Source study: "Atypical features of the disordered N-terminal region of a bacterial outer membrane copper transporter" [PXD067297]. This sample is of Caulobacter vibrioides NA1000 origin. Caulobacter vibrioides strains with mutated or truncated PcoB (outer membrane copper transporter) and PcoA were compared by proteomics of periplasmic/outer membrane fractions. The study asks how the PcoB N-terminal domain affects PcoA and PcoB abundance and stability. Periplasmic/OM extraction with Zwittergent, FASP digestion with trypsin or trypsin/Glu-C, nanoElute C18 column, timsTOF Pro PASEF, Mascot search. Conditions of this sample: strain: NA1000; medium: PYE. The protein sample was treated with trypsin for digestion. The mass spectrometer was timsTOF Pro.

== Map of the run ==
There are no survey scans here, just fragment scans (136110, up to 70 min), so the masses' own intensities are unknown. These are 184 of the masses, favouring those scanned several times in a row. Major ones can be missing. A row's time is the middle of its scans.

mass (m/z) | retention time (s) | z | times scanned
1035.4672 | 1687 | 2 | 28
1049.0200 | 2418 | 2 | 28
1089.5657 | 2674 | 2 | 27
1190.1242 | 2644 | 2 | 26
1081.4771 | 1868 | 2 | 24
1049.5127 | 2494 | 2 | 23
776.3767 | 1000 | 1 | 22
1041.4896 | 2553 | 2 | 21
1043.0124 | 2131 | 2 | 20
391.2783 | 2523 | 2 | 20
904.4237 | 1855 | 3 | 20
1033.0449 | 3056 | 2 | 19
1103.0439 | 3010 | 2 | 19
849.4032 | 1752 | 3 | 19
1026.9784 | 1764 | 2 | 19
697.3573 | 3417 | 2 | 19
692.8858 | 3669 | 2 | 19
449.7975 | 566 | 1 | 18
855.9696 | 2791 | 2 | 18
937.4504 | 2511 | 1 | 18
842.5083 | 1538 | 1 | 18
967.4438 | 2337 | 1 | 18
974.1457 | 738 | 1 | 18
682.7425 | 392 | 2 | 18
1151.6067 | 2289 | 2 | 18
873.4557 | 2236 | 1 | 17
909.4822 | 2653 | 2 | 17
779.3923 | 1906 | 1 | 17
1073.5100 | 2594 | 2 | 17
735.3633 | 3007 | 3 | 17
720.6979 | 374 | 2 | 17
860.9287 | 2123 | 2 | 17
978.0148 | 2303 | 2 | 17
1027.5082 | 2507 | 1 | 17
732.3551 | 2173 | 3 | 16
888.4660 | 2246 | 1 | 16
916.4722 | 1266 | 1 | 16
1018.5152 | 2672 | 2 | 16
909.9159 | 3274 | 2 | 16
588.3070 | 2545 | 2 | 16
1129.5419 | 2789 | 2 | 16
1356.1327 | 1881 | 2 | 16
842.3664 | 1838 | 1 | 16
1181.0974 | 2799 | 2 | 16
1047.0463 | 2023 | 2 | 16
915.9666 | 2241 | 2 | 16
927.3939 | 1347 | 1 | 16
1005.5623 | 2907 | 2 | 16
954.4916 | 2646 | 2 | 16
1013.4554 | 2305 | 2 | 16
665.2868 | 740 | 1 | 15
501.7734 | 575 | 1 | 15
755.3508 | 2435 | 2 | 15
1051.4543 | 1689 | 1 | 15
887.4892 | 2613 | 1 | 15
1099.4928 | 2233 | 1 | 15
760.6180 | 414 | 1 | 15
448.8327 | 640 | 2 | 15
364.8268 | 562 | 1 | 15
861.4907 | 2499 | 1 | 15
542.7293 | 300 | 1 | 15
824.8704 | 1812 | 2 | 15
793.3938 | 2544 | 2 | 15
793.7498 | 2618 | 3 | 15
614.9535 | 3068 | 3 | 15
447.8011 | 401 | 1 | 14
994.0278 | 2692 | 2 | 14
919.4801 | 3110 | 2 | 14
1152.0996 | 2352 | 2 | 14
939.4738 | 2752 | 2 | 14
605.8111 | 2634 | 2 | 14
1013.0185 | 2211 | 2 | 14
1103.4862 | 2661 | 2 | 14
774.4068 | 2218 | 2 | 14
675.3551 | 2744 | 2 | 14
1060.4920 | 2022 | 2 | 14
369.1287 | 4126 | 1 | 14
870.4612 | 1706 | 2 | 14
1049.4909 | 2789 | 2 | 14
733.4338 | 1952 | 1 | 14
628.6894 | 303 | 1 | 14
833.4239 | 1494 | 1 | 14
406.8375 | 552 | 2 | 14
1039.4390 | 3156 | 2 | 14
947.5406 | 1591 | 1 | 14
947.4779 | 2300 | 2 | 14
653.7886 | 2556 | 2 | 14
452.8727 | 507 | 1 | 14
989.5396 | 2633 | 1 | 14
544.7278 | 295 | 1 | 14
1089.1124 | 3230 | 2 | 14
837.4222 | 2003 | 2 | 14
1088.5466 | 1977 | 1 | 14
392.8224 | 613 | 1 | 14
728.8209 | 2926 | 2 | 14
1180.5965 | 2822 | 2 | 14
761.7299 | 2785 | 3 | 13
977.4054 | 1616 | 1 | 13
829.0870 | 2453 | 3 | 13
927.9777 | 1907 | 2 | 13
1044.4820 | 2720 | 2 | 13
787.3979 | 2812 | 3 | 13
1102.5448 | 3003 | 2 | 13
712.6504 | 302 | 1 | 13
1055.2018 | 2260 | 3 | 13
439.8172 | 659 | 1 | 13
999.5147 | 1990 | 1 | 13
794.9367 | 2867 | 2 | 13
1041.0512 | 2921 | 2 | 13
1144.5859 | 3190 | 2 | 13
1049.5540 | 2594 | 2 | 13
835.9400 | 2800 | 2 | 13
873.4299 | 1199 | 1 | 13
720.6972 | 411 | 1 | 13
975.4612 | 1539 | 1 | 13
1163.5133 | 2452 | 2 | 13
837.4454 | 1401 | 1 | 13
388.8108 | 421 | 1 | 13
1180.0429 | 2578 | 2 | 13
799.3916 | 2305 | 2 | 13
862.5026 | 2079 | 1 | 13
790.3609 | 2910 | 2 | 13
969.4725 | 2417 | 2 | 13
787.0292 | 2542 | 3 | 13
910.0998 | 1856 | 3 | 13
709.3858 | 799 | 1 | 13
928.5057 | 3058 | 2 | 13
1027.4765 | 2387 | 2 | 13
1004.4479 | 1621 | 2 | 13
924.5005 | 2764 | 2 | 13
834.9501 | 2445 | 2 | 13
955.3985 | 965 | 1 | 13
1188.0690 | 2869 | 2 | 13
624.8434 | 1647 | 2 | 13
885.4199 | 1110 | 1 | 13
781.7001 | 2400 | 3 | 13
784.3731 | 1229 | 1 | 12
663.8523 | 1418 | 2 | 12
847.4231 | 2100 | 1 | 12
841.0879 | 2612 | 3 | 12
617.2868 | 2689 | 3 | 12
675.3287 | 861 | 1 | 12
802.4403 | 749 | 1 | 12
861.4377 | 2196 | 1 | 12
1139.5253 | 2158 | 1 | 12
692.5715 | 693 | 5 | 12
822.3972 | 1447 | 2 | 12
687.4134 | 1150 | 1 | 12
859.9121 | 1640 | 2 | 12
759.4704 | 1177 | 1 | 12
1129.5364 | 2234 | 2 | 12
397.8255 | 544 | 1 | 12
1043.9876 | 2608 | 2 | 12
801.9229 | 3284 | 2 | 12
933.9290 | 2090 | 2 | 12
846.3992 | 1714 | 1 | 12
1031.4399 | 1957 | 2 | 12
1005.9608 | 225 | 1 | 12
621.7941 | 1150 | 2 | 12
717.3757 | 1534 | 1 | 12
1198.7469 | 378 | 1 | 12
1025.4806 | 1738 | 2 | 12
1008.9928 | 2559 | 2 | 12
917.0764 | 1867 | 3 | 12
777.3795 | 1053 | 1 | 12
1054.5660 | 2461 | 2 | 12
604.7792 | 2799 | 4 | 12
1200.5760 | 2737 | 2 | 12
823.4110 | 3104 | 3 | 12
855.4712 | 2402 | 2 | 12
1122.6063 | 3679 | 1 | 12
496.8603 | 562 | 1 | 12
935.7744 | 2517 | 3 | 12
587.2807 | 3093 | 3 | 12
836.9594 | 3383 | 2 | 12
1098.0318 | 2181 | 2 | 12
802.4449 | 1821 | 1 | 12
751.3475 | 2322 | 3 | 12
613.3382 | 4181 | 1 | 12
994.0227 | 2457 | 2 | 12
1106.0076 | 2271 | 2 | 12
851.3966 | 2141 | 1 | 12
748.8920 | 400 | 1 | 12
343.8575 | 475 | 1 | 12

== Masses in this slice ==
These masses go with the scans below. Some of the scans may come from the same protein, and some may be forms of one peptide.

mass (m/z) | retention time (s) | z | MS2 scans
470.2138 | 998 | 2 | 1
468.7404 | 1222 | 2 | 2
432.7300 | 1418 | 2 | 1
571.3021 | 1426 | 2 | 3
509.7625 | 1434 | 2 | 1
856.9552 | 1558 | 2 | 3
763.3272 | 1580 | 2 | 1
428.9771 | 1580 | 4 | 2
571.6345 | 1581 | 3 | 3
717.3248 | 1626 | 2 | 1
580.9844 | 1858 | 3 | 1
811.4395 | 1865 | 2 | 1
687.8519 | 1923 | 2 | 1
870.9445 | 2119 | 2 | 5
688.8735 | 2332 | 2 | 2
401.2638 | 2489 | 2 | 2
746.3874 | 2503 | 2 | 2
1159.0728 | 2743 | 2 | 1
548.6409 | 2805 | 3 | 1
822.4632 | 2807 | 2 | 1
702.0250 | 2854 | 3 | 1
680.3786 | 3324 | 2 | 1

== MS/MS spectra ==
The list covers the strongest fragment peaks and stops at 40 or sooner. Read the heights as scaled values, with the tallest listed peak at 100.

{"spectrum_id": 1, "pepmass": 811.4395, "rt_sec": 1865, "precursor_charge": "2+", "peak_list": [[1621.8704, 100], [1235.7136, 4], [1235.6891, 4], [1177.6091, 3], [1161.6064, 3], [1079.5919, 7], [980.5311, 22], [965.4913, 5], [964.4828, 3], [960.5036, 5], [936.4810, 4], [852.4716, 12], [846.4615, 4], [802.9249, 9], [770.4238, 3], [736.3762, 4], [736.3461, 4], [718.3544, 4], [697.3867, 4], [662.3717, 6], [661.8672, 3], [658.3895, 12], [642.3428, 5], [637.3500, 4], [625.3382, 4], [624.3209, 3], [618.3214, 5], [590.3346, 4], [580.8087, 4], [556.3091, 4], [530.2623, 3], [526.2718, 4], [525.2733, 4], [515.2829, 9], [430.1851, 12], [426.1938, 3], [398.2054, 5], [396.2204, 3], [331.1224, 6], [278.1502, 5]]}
What each peak is:
278.1502 y2
658.3895 y6
852.4716 y8
980.5311 y9
1079.5919 y10
1235.6891 y12
661.8672 y13 2+
697.3867 y14 2+
642.3428 b7
964.4828 b10
580.8087 b12 2+
426.1938 b5-H2O
525.2733 b6-H2O
936.4810 a10
802.9249 precursor-NH3 2+
1621.8704 precursor
331.1224 int. DASG
Assignment: LDASGVVQGHPVALMK - 99%
Protein: Acylamino-acid-releasing enzyme (CCNA_02065, A0A0H3C9P9)

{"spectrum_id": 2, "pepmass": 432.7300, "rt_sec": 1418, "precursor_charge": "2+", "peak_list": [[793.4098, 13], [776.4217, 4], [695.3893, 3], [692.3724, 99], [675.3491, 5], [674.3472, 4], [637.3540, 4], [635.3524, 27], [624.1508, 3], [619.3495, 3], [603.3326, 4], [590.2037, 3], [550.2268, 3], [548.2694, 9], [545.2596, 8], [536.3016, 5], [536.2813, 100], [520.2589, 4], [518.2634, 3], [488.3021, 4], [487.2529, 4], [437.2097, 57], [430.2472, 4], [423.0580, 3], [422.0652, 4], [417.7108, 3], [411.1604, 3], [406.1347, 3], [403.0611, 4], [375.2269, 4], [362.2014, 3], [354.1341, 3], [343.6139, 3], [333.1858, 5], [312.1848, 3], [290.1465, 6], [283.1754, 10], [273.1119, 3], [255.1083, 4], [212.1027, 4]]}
What each peak is:
290.1465 y2
437.2097 y3
536.2813 y4
635.3524 y5
692.3724 y6
793.4098 y7
518.2634 y4-H2O
675.3491 y6-NH3
212.1027 b3-H2O
Assignment: ATGVVFDR - 99%
Protein: Acylamino-acid-releasing enzyme (CCNA_02065, A0A0H3C9P9)

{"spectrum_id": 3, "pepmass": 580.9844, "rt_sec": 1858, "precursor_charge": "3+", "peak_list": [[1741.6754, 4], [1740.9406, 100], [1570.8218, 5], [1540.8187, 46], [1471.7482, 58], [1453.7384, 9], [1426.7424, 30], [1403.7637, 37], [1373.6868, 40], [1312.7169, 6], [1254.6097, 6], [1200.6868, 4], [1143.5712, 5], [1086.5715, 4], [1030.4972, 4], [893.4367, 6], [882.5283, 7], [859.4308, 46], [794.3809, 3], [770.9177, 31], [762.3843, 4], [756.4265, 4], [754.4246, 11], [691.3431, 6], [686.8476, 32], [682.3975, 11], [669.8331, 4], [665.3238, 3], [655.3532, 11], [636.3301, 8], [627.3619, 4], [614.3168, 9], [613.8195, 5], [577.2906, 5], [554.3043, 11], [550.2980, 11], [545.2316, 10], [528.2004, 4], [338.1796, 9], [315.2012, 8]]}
What each peak is:
315.2012 y3
577.2906 y5
691.3431 y6
762.3843 y7
859.4308 y8
1403.7637 y13
1540.8187 y14
770.9177 y14 2+
338.1796 b3
655.3532 b6
754.4246 b7
882.5283 b8
1426.7424 b13
627.3619 a6
1740.9406 precursor
545.2316 int. PANFD
Assignment: TVHGFLVKPANFDPAK - 99%
Protein: Acylamino-acid-releasing enzyme (CCNA_02065, A0A0H3C9P9)

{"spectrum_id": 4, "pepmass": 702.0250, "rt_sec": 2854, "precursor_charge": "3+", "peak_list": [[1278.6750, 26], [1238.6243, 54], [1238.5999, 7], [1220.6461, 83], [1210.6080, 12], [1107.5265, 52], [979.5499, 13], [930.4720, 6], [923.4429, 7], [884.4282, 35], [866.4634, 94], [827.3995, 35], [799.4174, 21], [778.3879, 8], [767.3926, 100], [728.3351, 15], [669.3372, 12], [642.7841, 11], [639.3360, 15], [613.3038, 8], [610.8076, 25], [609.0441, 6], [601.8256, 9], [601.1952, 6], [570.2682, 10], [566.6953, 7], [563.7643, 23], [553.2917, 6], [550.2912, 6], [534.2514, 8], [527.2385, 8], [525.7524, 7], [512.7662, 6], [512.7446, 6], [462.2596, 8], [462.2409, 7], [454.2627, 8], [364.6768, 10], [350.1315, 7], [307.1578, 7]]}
What each peak is:
462.2596 y4
767.3926 y7
866.4634 y8
979.5499 y9
1220.6461 y12
639.3360 y13 2+
613.3038 b6
307.1578 b6 2+
728.3351 b7
364.6768 b7 2+
827.3995 b8
884.4282 b9
1238.6243 b13
669.3372 b14 2+
778.3879 b16 2+
553.2917 y11-H2O 2+
601.8256 y12-H2O 2+
525.7524 b11-H2O 2+
1107.5265 b12-H2O
610.8076 b13-H2O 2+
454.2627 int. PSGIV
Assignment: GHVTAFDVGPSGIVFASDSLK - 90%
Protein: Acylamino-acid-releasing enzyme (CCNA_02065, A0A0H3C9P9)

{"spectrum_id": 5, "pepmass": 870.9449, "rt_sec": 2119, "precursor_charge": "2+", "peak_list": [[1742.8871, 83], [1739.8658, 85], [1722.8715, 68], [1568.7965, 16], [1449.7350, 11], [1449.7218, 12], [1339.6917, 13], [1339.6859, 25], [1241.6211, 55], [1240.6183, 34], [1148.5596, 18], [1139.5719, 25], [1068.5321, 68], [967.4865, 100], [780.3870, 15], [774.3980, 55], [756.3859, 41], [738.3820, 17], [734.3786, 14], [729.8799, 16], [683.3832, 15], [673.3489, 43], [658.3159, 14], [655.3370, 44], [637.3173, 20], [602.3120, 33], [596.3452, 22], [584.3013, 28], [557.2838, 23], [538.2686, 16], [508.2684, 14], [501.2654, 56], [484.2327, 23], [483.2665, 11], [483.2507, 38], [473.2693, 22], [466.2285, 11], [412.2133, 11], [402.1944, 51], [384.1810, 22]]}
What each peak is:
967.4865 y8
1068.5321 y9
1139.5719 y10
1240.6183 y11
1339.6917 y12
734.3786 y13 2+
1568.7965 y14
402.1944 b4
501.2654 b5
602.3120 b6
673.3489 b7
774.3980 b8
1449.7350 y13-H2O
483.2507 b5-H2O
484.2327 b5-NH3
584.3013 b6-H2O
655.3370 b7-H2O
756.3859 b8-H2O
473.2693 a5
658.3159 int. PFDVQA
Assignment: TATQVTATPFDVQAYK - 90%
Protein: Acylamino-acid-releasing enzyme (CCNA_02065, A0A0H3C9P9)

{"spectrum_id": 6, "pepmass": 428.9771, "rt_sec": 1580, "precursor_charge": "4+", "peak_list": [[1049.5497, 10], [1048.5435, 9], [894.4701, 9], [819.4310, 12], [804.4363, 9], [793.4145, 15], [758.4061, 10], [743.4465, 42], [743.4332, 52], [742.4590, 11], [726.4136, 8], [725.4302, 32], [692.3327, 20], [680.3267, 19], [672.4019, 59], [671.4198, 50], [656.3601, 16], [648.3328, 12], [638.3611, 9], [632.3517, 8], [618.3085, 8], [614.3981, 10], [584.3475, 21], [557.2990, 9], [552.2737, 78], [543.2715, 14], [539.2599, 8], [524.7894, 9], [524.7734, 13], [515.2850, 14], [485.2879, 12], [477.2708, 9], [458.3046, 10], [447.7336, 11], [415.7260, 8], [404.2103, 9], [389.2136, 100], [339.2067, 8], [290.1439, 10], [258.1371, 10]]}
What each peak is:
290.1439 y2
389.2136 y3
552.2737 y4
819.4310 y7
543.2715 b5
656.3601 b6
793.4145 b7
894.4701 b8
447.7336 b8 2+
1048.5435 b10
524.7734 b10 2+
648.3328 y5-NH3
339.2067 b3-H2O
638.3611 b6-H2O
1049.5497 b10 isotope
Assignment: LDKDAIHTPGIYVDR - 99%
Protein: Succinyl-CoA:3-ketoacid-coenzyme A transferase subunit A (CCNA_00206, A0A0H3C5D7)

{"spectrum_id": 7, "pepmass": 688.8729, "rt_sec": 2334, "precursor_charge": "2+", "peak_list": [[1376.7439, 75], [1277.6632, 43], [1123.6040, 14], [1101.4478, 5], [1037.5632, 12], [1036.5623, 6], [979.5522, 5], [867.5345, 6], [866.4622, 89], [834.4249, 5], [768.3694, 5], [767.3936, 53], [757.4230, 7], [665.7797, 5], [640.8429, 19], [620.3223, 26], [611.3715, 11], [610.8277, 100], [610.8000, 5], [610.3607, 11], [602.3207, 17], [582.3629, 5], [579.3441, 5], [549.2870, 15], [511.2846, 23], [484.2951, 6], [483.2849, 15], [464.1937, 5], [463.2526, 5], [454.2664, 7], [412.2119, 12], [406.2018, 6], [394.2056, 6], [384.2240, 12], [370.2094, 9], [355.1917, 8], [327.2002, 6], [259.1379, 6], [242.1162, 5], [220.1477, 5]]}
Compared with scan 4, the neutral mass is about 727.32 Da lighter. Shared peaks include scan 4's y7, y8 and y9.
What each peak is:
549.2870 y5
620.3223 y6
767.3936 y7
866.4622 y8
979.5522 y9
1036.5623 y10
1123.6040 y11
610.8277 y12 2+
1277.6632 y13
511.2846 b6
610.3607 b7
757.4230 b8
602.3207 y6-H2O
582.3629 a7
1376.7439 precursor
454.2664 int. PSGIV
Assignment: VGPSGIVFASDSLK - 99%
Protein: Acylamino-acid-releasing enzyme (CCNA_02065, A0A0H3C9P9)

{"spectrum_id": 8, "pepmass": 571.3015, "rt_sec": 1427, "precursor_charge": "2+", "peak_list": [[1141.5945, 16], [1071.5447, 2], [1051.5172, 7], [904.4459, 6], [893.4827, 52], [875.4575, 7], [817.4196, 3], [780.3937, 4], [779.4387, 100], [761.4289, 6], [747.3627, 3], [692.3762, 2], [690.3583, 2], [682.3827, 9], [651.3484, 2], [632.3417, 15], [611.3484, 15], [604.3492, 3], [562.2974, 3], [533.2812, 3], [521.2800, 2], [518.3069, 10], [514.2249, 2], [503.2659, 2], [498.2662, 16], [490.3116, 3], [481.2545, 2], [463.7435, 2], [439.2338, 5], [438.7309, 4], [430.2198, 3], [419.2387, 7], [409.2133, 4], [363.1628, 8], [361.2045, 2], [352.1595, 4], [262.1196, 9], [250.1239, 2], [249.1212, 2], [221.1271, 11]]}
What each peak is:
361.2045 y3
498.2662 y4
611.3484 y5
682.3827 y6
779.4387 y7
893.4827 y8
249.1212 b2
363.1628 b3
761.4289 y7-H2O
875.4575 y8-H2O
438.7309 y8-NH3 2+
514.2249 b5-NH3
221.1271 a2
562.2974 precursor-H2O 2+
1141.5945 precursor
352.1595 int. HVD
419.2387 int. PALH
518.3069 int. PALHV
Assignment: TFNPALHVDK - 99%
Protein: Acylamino-acid-releasing enzyme (CCNA_02065, A0A0H3C9P9)

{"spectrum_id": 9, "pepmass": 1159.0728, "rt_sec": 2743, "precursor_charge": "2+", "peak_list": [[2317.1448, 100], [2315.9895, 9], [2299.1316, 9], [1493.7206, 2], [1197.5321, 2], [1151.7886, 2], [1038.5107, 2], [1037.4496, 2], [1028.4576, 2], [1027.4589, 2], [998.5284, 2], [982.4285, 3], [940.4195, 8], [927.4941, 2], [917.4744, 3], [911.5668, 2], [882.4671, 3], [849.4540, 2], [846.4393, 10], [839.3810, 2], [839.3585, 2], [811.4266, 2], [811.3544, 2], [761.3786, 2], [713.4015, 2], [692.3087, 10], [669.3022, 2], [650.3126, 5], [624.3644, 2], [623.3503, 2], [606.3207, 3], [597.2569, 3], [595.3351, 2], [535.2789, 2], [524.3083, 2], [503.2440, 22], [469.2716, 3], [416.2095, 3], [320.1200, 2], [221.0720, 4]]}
What each peak is:
416.2095 y4
503.2440 y5
650.3126 y6
846.4393 y8
917.4744 y9
1038.5107 y20 2+
469.2716 b4
927.4941 b9
998.5284 b10
623.3503 b6-H2O
2317.1448 precursor
Assignment: LQNLTAANTAWDTAPVFSPDGK - 90%
Protein: Acylamino-acid-releasing enzyme (CCNA_02065, A0A0H3C9P9)

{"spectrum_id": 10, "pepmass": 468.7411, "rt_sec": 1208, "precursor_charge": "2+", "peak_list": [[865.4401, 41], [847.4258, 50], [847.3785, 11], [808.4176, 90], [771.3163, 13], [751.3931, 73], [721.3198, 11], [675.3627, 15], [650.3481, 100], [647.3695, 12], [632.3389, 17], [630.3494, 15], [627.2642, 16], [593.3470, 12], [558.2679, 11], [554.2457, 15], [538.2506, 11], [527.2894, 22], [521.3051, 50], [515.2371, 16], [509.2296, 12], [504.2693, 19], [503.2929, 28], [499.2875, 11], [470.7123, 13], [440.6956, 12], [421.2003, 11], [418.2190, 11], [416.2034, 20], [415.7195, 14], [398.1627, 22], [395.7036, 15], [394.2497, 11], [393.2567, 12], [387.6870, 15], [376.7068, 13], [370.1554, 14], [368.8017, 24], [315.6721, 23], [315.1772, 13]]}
What each peak is:
521.3051 y4
650.3481 y5
751.3931 y6
808.4176 y7
865.4401 y8
503.2929 y4-H2O
632.3389 y5-H2O
395.7036 y7-H2O 2+
847.4258 y8-H2O
398.1627 b5-H2O
Assignment: AGGTEQVFK - 99%
Protein: Acylamino-acid-releasing enzyme (CCNA_02065, A0A0H3C9P9)

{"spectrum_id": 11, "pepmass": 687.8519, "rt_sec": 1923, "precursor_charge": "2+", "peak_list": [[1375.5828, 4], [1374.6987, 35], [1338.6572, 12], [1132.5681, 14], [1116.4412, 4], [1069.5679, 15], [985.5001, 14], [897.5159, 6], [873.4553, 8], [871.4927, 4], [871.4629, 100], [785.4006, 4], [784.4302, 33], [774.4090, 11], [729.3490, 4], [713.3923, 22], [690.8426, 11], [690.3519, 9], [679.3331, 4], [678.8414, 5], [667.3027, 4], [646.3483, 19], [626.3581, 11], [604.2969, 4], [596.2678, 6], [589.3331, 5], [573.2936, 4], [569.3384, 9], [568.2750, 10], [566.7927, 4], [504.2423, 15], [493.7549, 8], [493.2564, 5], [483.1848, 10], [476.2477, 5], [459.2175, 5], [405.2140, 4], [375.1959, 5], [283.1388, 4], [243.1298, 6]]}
What each peak is:
375.1959 y3
589.3331 y5
646.3483 y6
774.4090 y7
871.4629 y8
985.5001 y9
493.2564 y9 2+
1132.5681 y10
566.7927 y10 2+
243.1298 b2
504.2423 b4
729.3490 b6
476.2477 a4
678.8414 precursor-H2O 2+
679.3331 precursor-NH3 2+
1374.6987 precursor
283.1388 int. PQG
Assignment: LEFNPQGTLAER - 98%
Protein: Succinyl-CoA:3-ketoacid-coenzyme A transferase subunit A (CCNA_00206, A0A0H3C5D7)

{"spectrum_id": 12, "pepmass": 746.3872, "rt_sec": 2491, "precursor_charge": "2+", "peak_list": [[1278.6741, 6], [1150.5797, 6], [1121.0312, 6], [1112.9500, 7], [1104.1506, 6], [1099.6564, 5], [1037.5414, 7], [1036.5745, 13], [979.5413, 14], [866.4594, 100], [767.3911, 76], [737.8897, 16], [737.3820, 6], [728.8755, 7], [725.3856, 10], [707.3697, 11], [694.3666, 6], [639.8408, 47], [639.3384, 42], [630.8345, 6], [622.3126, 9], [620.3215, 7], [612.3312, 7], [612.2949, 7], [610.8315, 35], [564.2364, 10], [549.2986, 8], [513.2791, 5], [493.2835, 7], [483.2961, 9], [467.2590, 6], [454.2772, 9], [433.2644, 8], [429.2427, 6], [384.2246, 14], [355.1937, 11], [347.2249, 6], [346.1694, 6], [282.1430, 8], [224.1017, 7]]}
Against scan 7, this peptide measures about 115.03 Da heavier. Recurring here: scan 7's y5, y6, y7, y8, y9, y10 and y12 2+. Shifted by that mass: scan 7's b7 to 725.3856 (b8 here).
What each peak is:
347.2249 y3
549.2986 y5
620.3215 y6
767.3911 y7
866.4594 y8
979.5413 y9
1036.5745 y10
610.8315 y12 2+
639.3384 y13 2+
725.3856 b8
630.8345 y13-NH3 2+
707.3697 b8-H2O
737.3820 precursor-H2O 2+
355.1937 int. PSGI
639.8408 y13 2+ isotope
Assignment: DVGPSGIVFASDSLK - 99%
Protein: Acylamino-acid-releasing enzyme (CCNA_02065, A0A0H3C9P9)

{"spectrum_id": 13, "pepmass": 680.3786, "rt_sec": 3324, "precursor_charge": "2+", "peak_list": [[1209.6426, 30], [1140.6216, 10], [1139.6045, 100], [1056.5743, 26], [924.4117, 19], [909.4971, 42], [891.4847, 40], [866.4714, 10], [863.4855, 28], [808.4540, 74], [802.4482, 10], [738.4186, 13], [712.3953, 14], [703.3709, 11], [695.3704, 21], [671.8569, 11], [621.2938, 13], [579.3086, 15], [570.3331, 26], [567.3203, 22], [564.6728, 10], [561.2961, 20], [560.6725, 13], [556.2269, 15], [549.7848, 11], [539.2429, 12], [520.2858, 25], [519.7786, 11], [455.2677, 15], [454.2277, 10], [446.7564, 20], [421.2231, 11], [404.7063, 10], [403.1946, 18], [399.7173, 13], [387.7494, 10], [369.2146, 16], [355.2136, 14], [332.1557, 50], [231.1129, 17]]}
What each peak is:
567.3203 b5
808.4540 b8
909.4971 b9
1056.5743 b10
891.4847 b9-H2O
1139.6045 b11-H2O
671.8569 precursor-NH3 2+
454.2277 int. PVEQ
Assignment: IPVEQGLATFTAL - 60%; or something unlisted - 40%
Protein: Acylamino-acid-releasing enzyme (CCNA_02065, A0A0H3C9P9), if the peptide is right

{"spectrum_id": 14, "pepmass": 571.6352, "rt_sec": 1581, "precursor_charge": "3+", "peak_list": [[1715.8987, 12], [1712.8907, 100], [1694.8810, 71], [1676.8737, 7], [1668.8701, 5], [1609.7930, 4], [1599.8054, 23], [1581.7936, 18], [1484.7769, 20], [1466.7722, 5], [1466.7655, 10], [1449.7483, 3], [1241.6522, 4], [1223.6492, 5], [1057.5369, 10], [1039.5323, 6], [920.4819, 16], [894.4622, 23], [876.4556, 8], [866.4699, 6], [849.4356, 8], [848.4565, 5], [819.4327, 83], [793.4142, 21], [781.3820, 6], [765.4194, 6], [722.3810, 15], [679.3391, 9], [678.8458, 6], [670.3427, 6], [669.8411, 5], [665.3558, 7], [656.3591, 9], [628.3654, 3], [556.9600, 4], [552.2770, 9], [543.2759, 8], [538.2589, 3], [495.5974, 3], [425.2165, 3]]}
Same neutral mass as scan 6, at another charge and at about the same time. Recurring here: that scan's b5, b6, b7, b8, y4 and y7.
What each peak is:
552.2770 y4
665.3558 y5
722.3810 y6
819.4327 y7
920.4819 y8
1057.5369 y9
1241.6522 y11
678.8458 y12 2+
1484.7769 y13
495.5974 y13 3+
1599.8054 y14
543.2759 b5
656.3591 b6
793.4142 b7
894.4622 b8
1039.5323 y9-H2O
1223.6492 y11-H2O
669.8411 y12-H2O 2+
1466.7722 y13-H2O
1581.7936 y14-H2O
876.4556 b8-H2O
628.3654 a6
765.4194 a7
866.4699 a8
1712.8907 precursor
670.3427 y12-H2O 2+ isotope
Assignment: LDKDAIHTPGIYVDR - 99%
Protein: Succinyl-CoA:3-ketoacid-coenzyme A transferase subunit A (CCNA_00206, A0A0H3C5D7)

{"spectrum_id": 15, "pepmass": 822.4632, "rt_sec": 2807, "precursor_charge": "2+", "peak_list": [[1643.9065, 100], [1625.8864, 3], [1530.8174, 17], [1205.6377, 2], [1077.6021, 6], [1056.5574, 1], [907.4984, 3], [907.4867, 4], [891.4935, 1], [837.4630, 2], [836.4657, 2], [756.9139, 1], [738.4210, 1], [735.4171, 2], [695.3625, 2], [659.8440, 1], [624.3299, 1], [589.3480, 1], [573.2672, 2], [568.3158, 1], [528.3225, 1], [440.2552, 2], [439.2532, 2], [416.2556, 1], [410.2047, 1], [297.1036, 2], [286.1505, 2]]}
What each peak is:
416.2556 y3
735.4171 y6
836.4657 y7
907.4984 y8
1077.6021 y10
1530.8174 y14
439.2532 b4
624.3299 b6
1056.5574 b10
286.1505 y2-NH3
756.9139 y14-H2O 2+
891.4935 b9-H2O
1643.9065 precursor
Assignment: IPVEQGLATFTALQR - 99%
Protein: Acylamino-acid-releasing enzyme (CCNA_02065, A0A0H3C9P9)

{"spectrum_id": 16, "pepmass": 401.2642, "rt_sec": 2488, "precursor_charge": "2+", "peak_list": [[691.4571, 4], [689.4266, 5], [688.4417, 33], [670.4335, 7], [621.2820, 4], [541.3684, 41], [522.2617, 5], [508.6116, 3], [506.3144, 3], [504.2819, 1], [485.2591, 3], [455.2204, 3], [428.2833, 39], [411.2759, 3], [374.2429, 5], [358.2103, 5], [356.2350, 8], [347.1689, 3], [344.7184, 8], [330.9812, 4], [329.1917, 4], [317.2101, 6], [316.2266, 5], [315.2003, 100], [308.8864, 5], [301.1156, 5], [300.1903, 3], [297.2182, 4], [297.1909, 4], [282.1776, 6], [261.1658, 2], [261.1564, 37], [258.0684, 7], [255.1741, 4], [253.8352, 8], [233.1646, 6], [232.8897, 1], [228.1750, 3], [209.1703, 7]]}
What each peak is:
315.2003 y3
428.2833 y4
541.3684 y5
688.4417 y6
344.7184 y6 2+
261.1564 b2
374.2429 b3
297.1909 y3-H2O
356.2350 b3-H2O
233.1646 a2
282.1776 int. LPA
Assignment: LFLLPAK - 95%
Protein: Acylamino-acid-releasing enzyme (CCNA_02065, A0A0H3C9P9)

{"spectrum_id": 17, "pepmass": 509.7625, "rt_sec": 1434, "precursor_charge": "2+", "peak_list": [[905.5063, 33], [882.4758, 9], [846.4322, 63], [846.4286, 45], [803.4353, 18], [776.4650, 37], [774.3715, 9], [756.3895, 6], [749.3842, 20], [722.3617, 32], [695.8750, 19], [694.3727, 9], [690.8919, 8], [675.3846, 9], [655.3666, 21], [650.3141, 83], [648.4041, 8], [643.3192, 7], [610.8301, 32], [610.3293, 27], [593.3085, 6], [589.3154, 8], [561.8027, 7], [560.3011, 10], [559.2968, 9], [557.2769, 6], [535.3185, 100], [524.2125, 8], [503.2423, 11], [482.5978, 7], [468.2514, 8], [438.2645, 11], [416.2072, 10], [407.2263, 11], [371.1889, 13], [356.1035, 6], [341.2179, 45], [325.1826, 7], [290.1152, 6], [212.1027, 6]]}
Against scan 9, the neutral mass is about 1298.62 Da lighter. Shared peaks include scan 9's y4, y5, y6 and y8.
What each peak is:
416.2072 y4
503.2423 y5
650.3141 y6
749.3842 y7
846.4322 y8
Assignment: TAPVFSPDGK - 99%
Protein: Acylamino-acid-releasing enzyme (CCNA_02065, A0A0H3C9P9)

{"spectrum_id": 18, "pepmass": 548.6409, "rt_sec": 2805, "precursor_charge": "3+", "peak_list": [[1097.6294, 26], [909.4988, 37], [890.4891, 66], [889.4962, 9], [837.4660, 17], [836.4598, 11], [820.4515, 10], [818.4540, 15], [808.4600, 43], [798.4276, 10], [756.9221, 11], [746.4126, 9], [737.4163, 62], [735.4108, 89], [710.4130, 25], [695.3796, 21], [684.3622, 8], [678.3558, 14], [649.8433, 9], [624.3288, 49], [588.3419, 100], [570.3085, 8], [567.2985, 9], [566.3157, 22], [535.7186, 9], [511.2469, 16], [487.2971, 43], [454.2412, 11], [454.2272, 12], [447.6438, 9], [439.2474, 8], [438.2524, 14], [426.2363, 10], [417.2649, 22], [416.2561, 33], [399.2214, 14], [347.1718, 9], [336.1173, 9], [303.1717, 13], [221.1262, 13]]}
The same neutral mass as scan 15, at another charge and at about the same time. Shared peaks include scan 15's b4, b6, y3, y6 and y7.
What each peak is:
303.1717 y2
416.2561 y3
487.2971 y4
588.3419 y5
735.4108 y6
836.4598 y7
439.2474 b4
624.3288 b6
737.4163 b7
808.4600 b8
909.4988 b9
818.4540 y7-H2O
889.4962 y8-H2O
454.2272 int. PVEQ
511.2469 int. PVEQG
Assignment: IPVEQGLATFTALQR - 99%
Protein: Acylamino-acid-releasing enzyme (CCNA_02065, A0A0H3C9P9)

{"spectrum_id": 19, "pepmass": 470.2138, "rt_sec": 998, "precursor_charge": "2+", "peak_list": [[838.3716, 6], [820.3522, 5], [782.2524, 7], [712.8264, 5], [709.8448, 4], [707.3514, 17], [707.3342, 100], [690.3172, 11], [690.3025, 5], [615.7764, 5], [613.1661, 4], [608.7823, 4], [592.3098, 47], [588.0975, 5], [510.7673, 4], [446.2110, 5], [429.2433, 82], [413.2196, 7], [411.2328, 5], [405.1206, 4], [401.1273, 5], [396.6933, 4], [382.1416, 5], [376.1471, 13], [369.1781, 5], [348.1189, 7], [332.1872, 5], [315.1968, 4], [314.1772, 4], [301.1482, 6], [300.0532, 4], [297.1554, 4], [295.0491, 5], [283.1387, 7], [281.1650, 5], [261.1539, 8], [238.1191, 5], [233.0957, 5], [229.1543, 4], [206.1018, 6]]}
What each peak is:
261.1539 y2
332.1872 y3
429.2433 y4
592.3098 y5
707.3342 y6
838.3716 y7
233.0957 b2
348.1189 b3
411.2328 y4-H2O
690.3025 y6-NH3
820.3522 y7-H2O
283.1387 int. PAN
376.1471 int. DYP
Assignment: TMDYPANK - 99%
Protein: Acylamino-acid-releasing enzyme (CCNA_02065, A0A0H3C9P9)

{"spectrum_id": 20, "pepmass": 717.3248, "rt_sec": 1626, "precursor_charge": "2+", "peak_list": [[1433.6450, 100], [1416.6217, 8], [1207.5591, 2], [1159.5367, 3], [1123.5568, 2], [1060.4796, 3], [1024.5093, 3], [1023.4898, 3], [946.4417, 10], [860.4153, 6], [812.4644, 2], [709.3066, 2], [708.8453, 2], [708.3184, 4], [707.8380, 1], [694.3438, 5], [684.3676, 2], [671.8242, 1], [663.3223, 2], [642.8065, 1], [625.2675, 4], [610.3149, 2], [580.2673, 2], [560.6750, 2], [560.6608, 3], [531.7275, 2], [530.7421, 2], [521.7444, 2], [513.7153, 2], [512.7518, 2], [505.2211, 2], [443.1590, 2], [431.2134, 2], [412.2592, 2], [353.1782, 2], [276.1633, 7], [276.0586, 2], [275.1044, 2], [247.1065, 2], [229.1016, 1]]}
What each peak is: no ion series assigned
Assignment: not identified

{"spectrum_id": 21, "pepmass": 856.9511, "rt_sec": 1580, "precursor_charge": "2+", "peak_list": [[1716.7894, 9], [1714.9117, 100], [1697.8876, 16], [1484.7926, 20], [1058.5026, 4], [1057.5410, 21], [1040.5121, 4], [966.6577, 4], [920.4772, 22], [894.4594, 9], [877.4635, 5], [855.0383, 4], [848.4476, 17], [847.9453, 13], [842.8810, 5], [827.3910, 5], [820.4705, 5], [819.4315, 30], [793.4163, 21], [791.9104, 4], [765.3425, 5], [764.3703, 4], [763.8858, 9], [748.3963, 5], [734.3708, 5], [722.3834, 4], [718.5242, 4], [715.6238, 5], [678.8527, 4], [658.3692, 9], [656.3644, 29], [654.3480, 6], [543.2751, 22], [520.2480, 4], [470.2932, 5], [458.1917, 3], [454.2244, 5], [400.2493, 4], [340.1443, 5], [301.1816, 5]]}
Same neutral mass as scan 14, at another charge and at about the same time. The peaks in common include that scan's b7, b8, y6, y7, y8, y9, y12 2+ and y13.
What each peak is:
722.3834 y6
819.4315 y7
920.4772 y8
1057.5410 y9
678.8527 y12 2+
1484.7926 y13
543.2751 b5
656.3644 b6
793.4163 b7
894.4594 b8
1040.5121 y9-NH3
734.3708 y13-NH3 2+
791.9104 y14-NH3 2+
454.2244 b4-H2O
654.3480 b12-NH3 2+
847.9453 precursor-H2O 2+
848.4476 precursor-NH3 2+
Assignment: LDKDAIHTPGIYVDR - 99%
Protein: Succinyl-CoA:3-ketoacid-coenzyme A transferase subunit A (CCNA_00206, A0A0H3C5D7)

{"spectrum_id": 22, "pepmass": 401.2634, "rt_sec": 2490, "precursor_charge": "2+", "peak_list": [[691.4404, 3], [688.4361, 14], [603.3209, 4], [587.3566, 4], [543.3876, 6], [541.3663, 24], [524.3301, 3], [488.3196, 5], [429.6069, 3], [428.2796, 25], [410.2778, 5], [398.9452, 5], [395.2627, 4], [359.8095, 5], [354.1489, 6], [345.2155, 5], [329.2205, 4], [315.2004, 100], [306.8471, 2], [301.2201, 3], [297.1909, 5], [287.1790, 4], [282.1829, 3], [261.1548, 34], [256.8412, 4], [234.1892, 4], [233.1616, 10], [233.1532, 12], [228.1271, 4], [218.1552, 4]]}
Same precursor as scan 16 and at about the same time. Shared peaks include scan 16's b2, y3, y4, y5 and y6.
What each peak is:
315.2004 y3
428.2796 y4
541.3663 y5
688.4361 y6
261.1548 b2
297.1909 y3-H2O
524.3301 y5-NH3
233.1616 a2
395.2627 int. LLPA
Assignment: LFLLPAK - 98%
Protein: Acylamino-acid-releasing enzyme (CCNA_02065, A0A0H3C9P9)

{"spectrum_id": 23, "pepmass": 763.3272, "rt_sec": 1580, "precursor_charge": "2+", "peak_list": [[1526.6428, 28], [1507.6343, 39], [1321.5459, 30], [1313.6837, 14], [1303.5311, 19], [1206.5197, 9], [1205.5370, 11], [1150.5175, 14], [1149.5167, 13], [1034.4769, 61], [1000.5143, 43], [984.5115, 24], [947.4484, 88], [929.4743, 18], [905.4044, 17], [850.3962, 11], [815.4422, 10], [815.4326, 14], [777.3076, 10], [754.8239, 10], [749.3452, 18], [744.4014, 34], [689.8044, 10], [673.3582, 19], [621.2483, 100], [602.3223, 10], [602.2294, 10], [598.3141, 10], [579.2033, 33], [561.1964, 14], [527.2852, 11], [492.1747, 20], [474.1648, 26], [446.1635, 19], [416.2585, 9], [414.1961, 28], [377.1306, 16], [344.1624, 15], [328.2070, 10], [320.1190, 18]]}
What each peak is:
377.1306 y4
621.2483 y6
749.3452 y7
850.3962 y8
947.4484 y9
1034.4769 y10
1321.5459 y13
320.1190 b3
492.1747 b5
579.2033 b6
777.3076 b8
905.4044 b9
1149.5167 b11
1206.5197 b12
689.8044 b14 2+
1303.5311 y13-H2O
474.1648 b5-H2O
561.1964 b6-H2O
754.8239 precursor-NH3 2+
1150.5175 b11 isotope
Assignment: GFDGDSPTKPFGGDE - 99%
Protein: Acylamino-acid-releasing enzyme (CCNA_02065, A0A0H3C9P9)

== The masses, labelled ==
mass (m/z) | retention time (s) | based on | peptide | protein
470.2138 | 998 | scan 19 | TMDYPANK | Acylamino-acid-releasing enzyme (A0A0H3C9P9)
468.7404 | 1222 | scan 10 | AGGTEQVFK | Acylamino-acid-releasing enzyme (A0A0H3C9P9)
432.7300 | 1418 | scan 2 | ATGVVFDR | Acylamino-acid-releasing enzyme (A0A0H3C9P9)
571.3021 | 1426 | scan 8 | TFNPALHVDK | Acylamino-acid-releasing enzyme (A0A0H3C9P9)
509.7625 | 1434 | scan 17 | TAPVFSPDGK | Acylamino-acid-releasing enzyme (A0A0H3C9P9)
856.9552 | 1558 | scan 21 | LDKDAIHTPGIYVDR | Succinyl-CoA:3-ketoacid-coenzyme A transferase subunit A (A0A0H3C5D7)
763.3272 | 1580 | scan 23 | GFDGDSPTKPFGGDE | Acylamino-acid-releasing enzyme (A0A0H3C9P9)
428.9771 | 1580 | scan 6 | LDKDAIHTPGIYVDR | Succinyl-CoA:3-ketoacid-coenzyme A transferase subunit A (A0A0H3C5D7)
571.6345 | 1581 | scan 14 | LDKDAIHTPGIYVDR | Succinyl-CoA:3-ketoacid-coenzyme A transferase subunit A (A0A0H3C5D7)
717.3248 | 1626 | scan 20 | not assigned | -
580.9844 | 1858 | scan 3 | TVHGFLVKPANFDPAK | Acylamino-acid-releasing enzyme (A0A0H3C9P9)
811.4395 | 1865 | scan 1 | LDASGVVQGHPVALMK | Acylamino-acid-releasing enzyme (A0A0H3C9P9)
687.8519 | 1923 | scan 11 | LEFNPQGTLAER | Succinyl-CoA:3-ketoacid-coenzyme A transferase subunit A (A0A0H3C5D7)
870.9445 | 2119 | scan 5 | TATQVTATPFDVQAYK | Acylamino-acid-releasing enzyme (A0A0H3C9P9)
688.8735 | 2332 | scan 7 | VGPSGIVFASDSLK | Acylamino-acid-releasing enzyme (A0A0H3C9P9)
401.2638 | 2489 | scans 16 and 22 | LFLLPAK | Acylamino-acid-releasing enzyme (A0A0H3C9P9)
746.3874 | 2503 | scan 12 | DVGPSGIVFASDSLK | Acylamino-acid-releasing enzyme (A0A0H3C9P9)
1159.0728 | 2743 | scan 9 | LQNLTAANTAWDTAPVFSPDGK | Acylamino-acid-releasing enzyme (A0A0H3C9P9)
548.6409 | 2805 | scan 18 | IPVEQGLATFTALQR | Acylamino-acid-releasing enzyme (A0A0H3C9P9)
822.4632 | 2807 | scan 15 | IPVEQGLATFTALQR | Acylamino-acid-releasing enzyme (A0A0H3C9P9)
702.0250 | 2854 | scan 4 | GHVTAFDVGPSGIVFASDSLK | Acylamino-acid-releasing enzyme (A0A0H3C9P9)
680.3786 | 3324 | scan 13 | IPVEQGLATFTAL (uncertain) | Acylamino-acid-releasing enzyme (A0A0H3C9P9), if the peptide is right

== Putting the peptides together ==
- Scans 1, 2, 3, 4, 5, 7, 8, 9, 10, 12, 15, 16, 17, 18, 19, 22 and 23: 15 peptides of Acylamino-acid-releasing enzyme (CCNA_02065, A0A0H3C9P9). These scans cover residues 66-73, 118-126, 133-148, 184-191, 213-243, 283-304, 385-405, 410-416, 450-465, 616-625 and 641-655 of its 700 residues. Scan 13 may belong here too.
- Scans 6, 11, 14 and 21: 2 peptides of Succinyl-CoA:3-ketoacid-coenzyme A transferase subunit A (CCNA_00206, A0A0H3C5D7). These scans cover residues 97-108 and 200-214 of its 236 residues.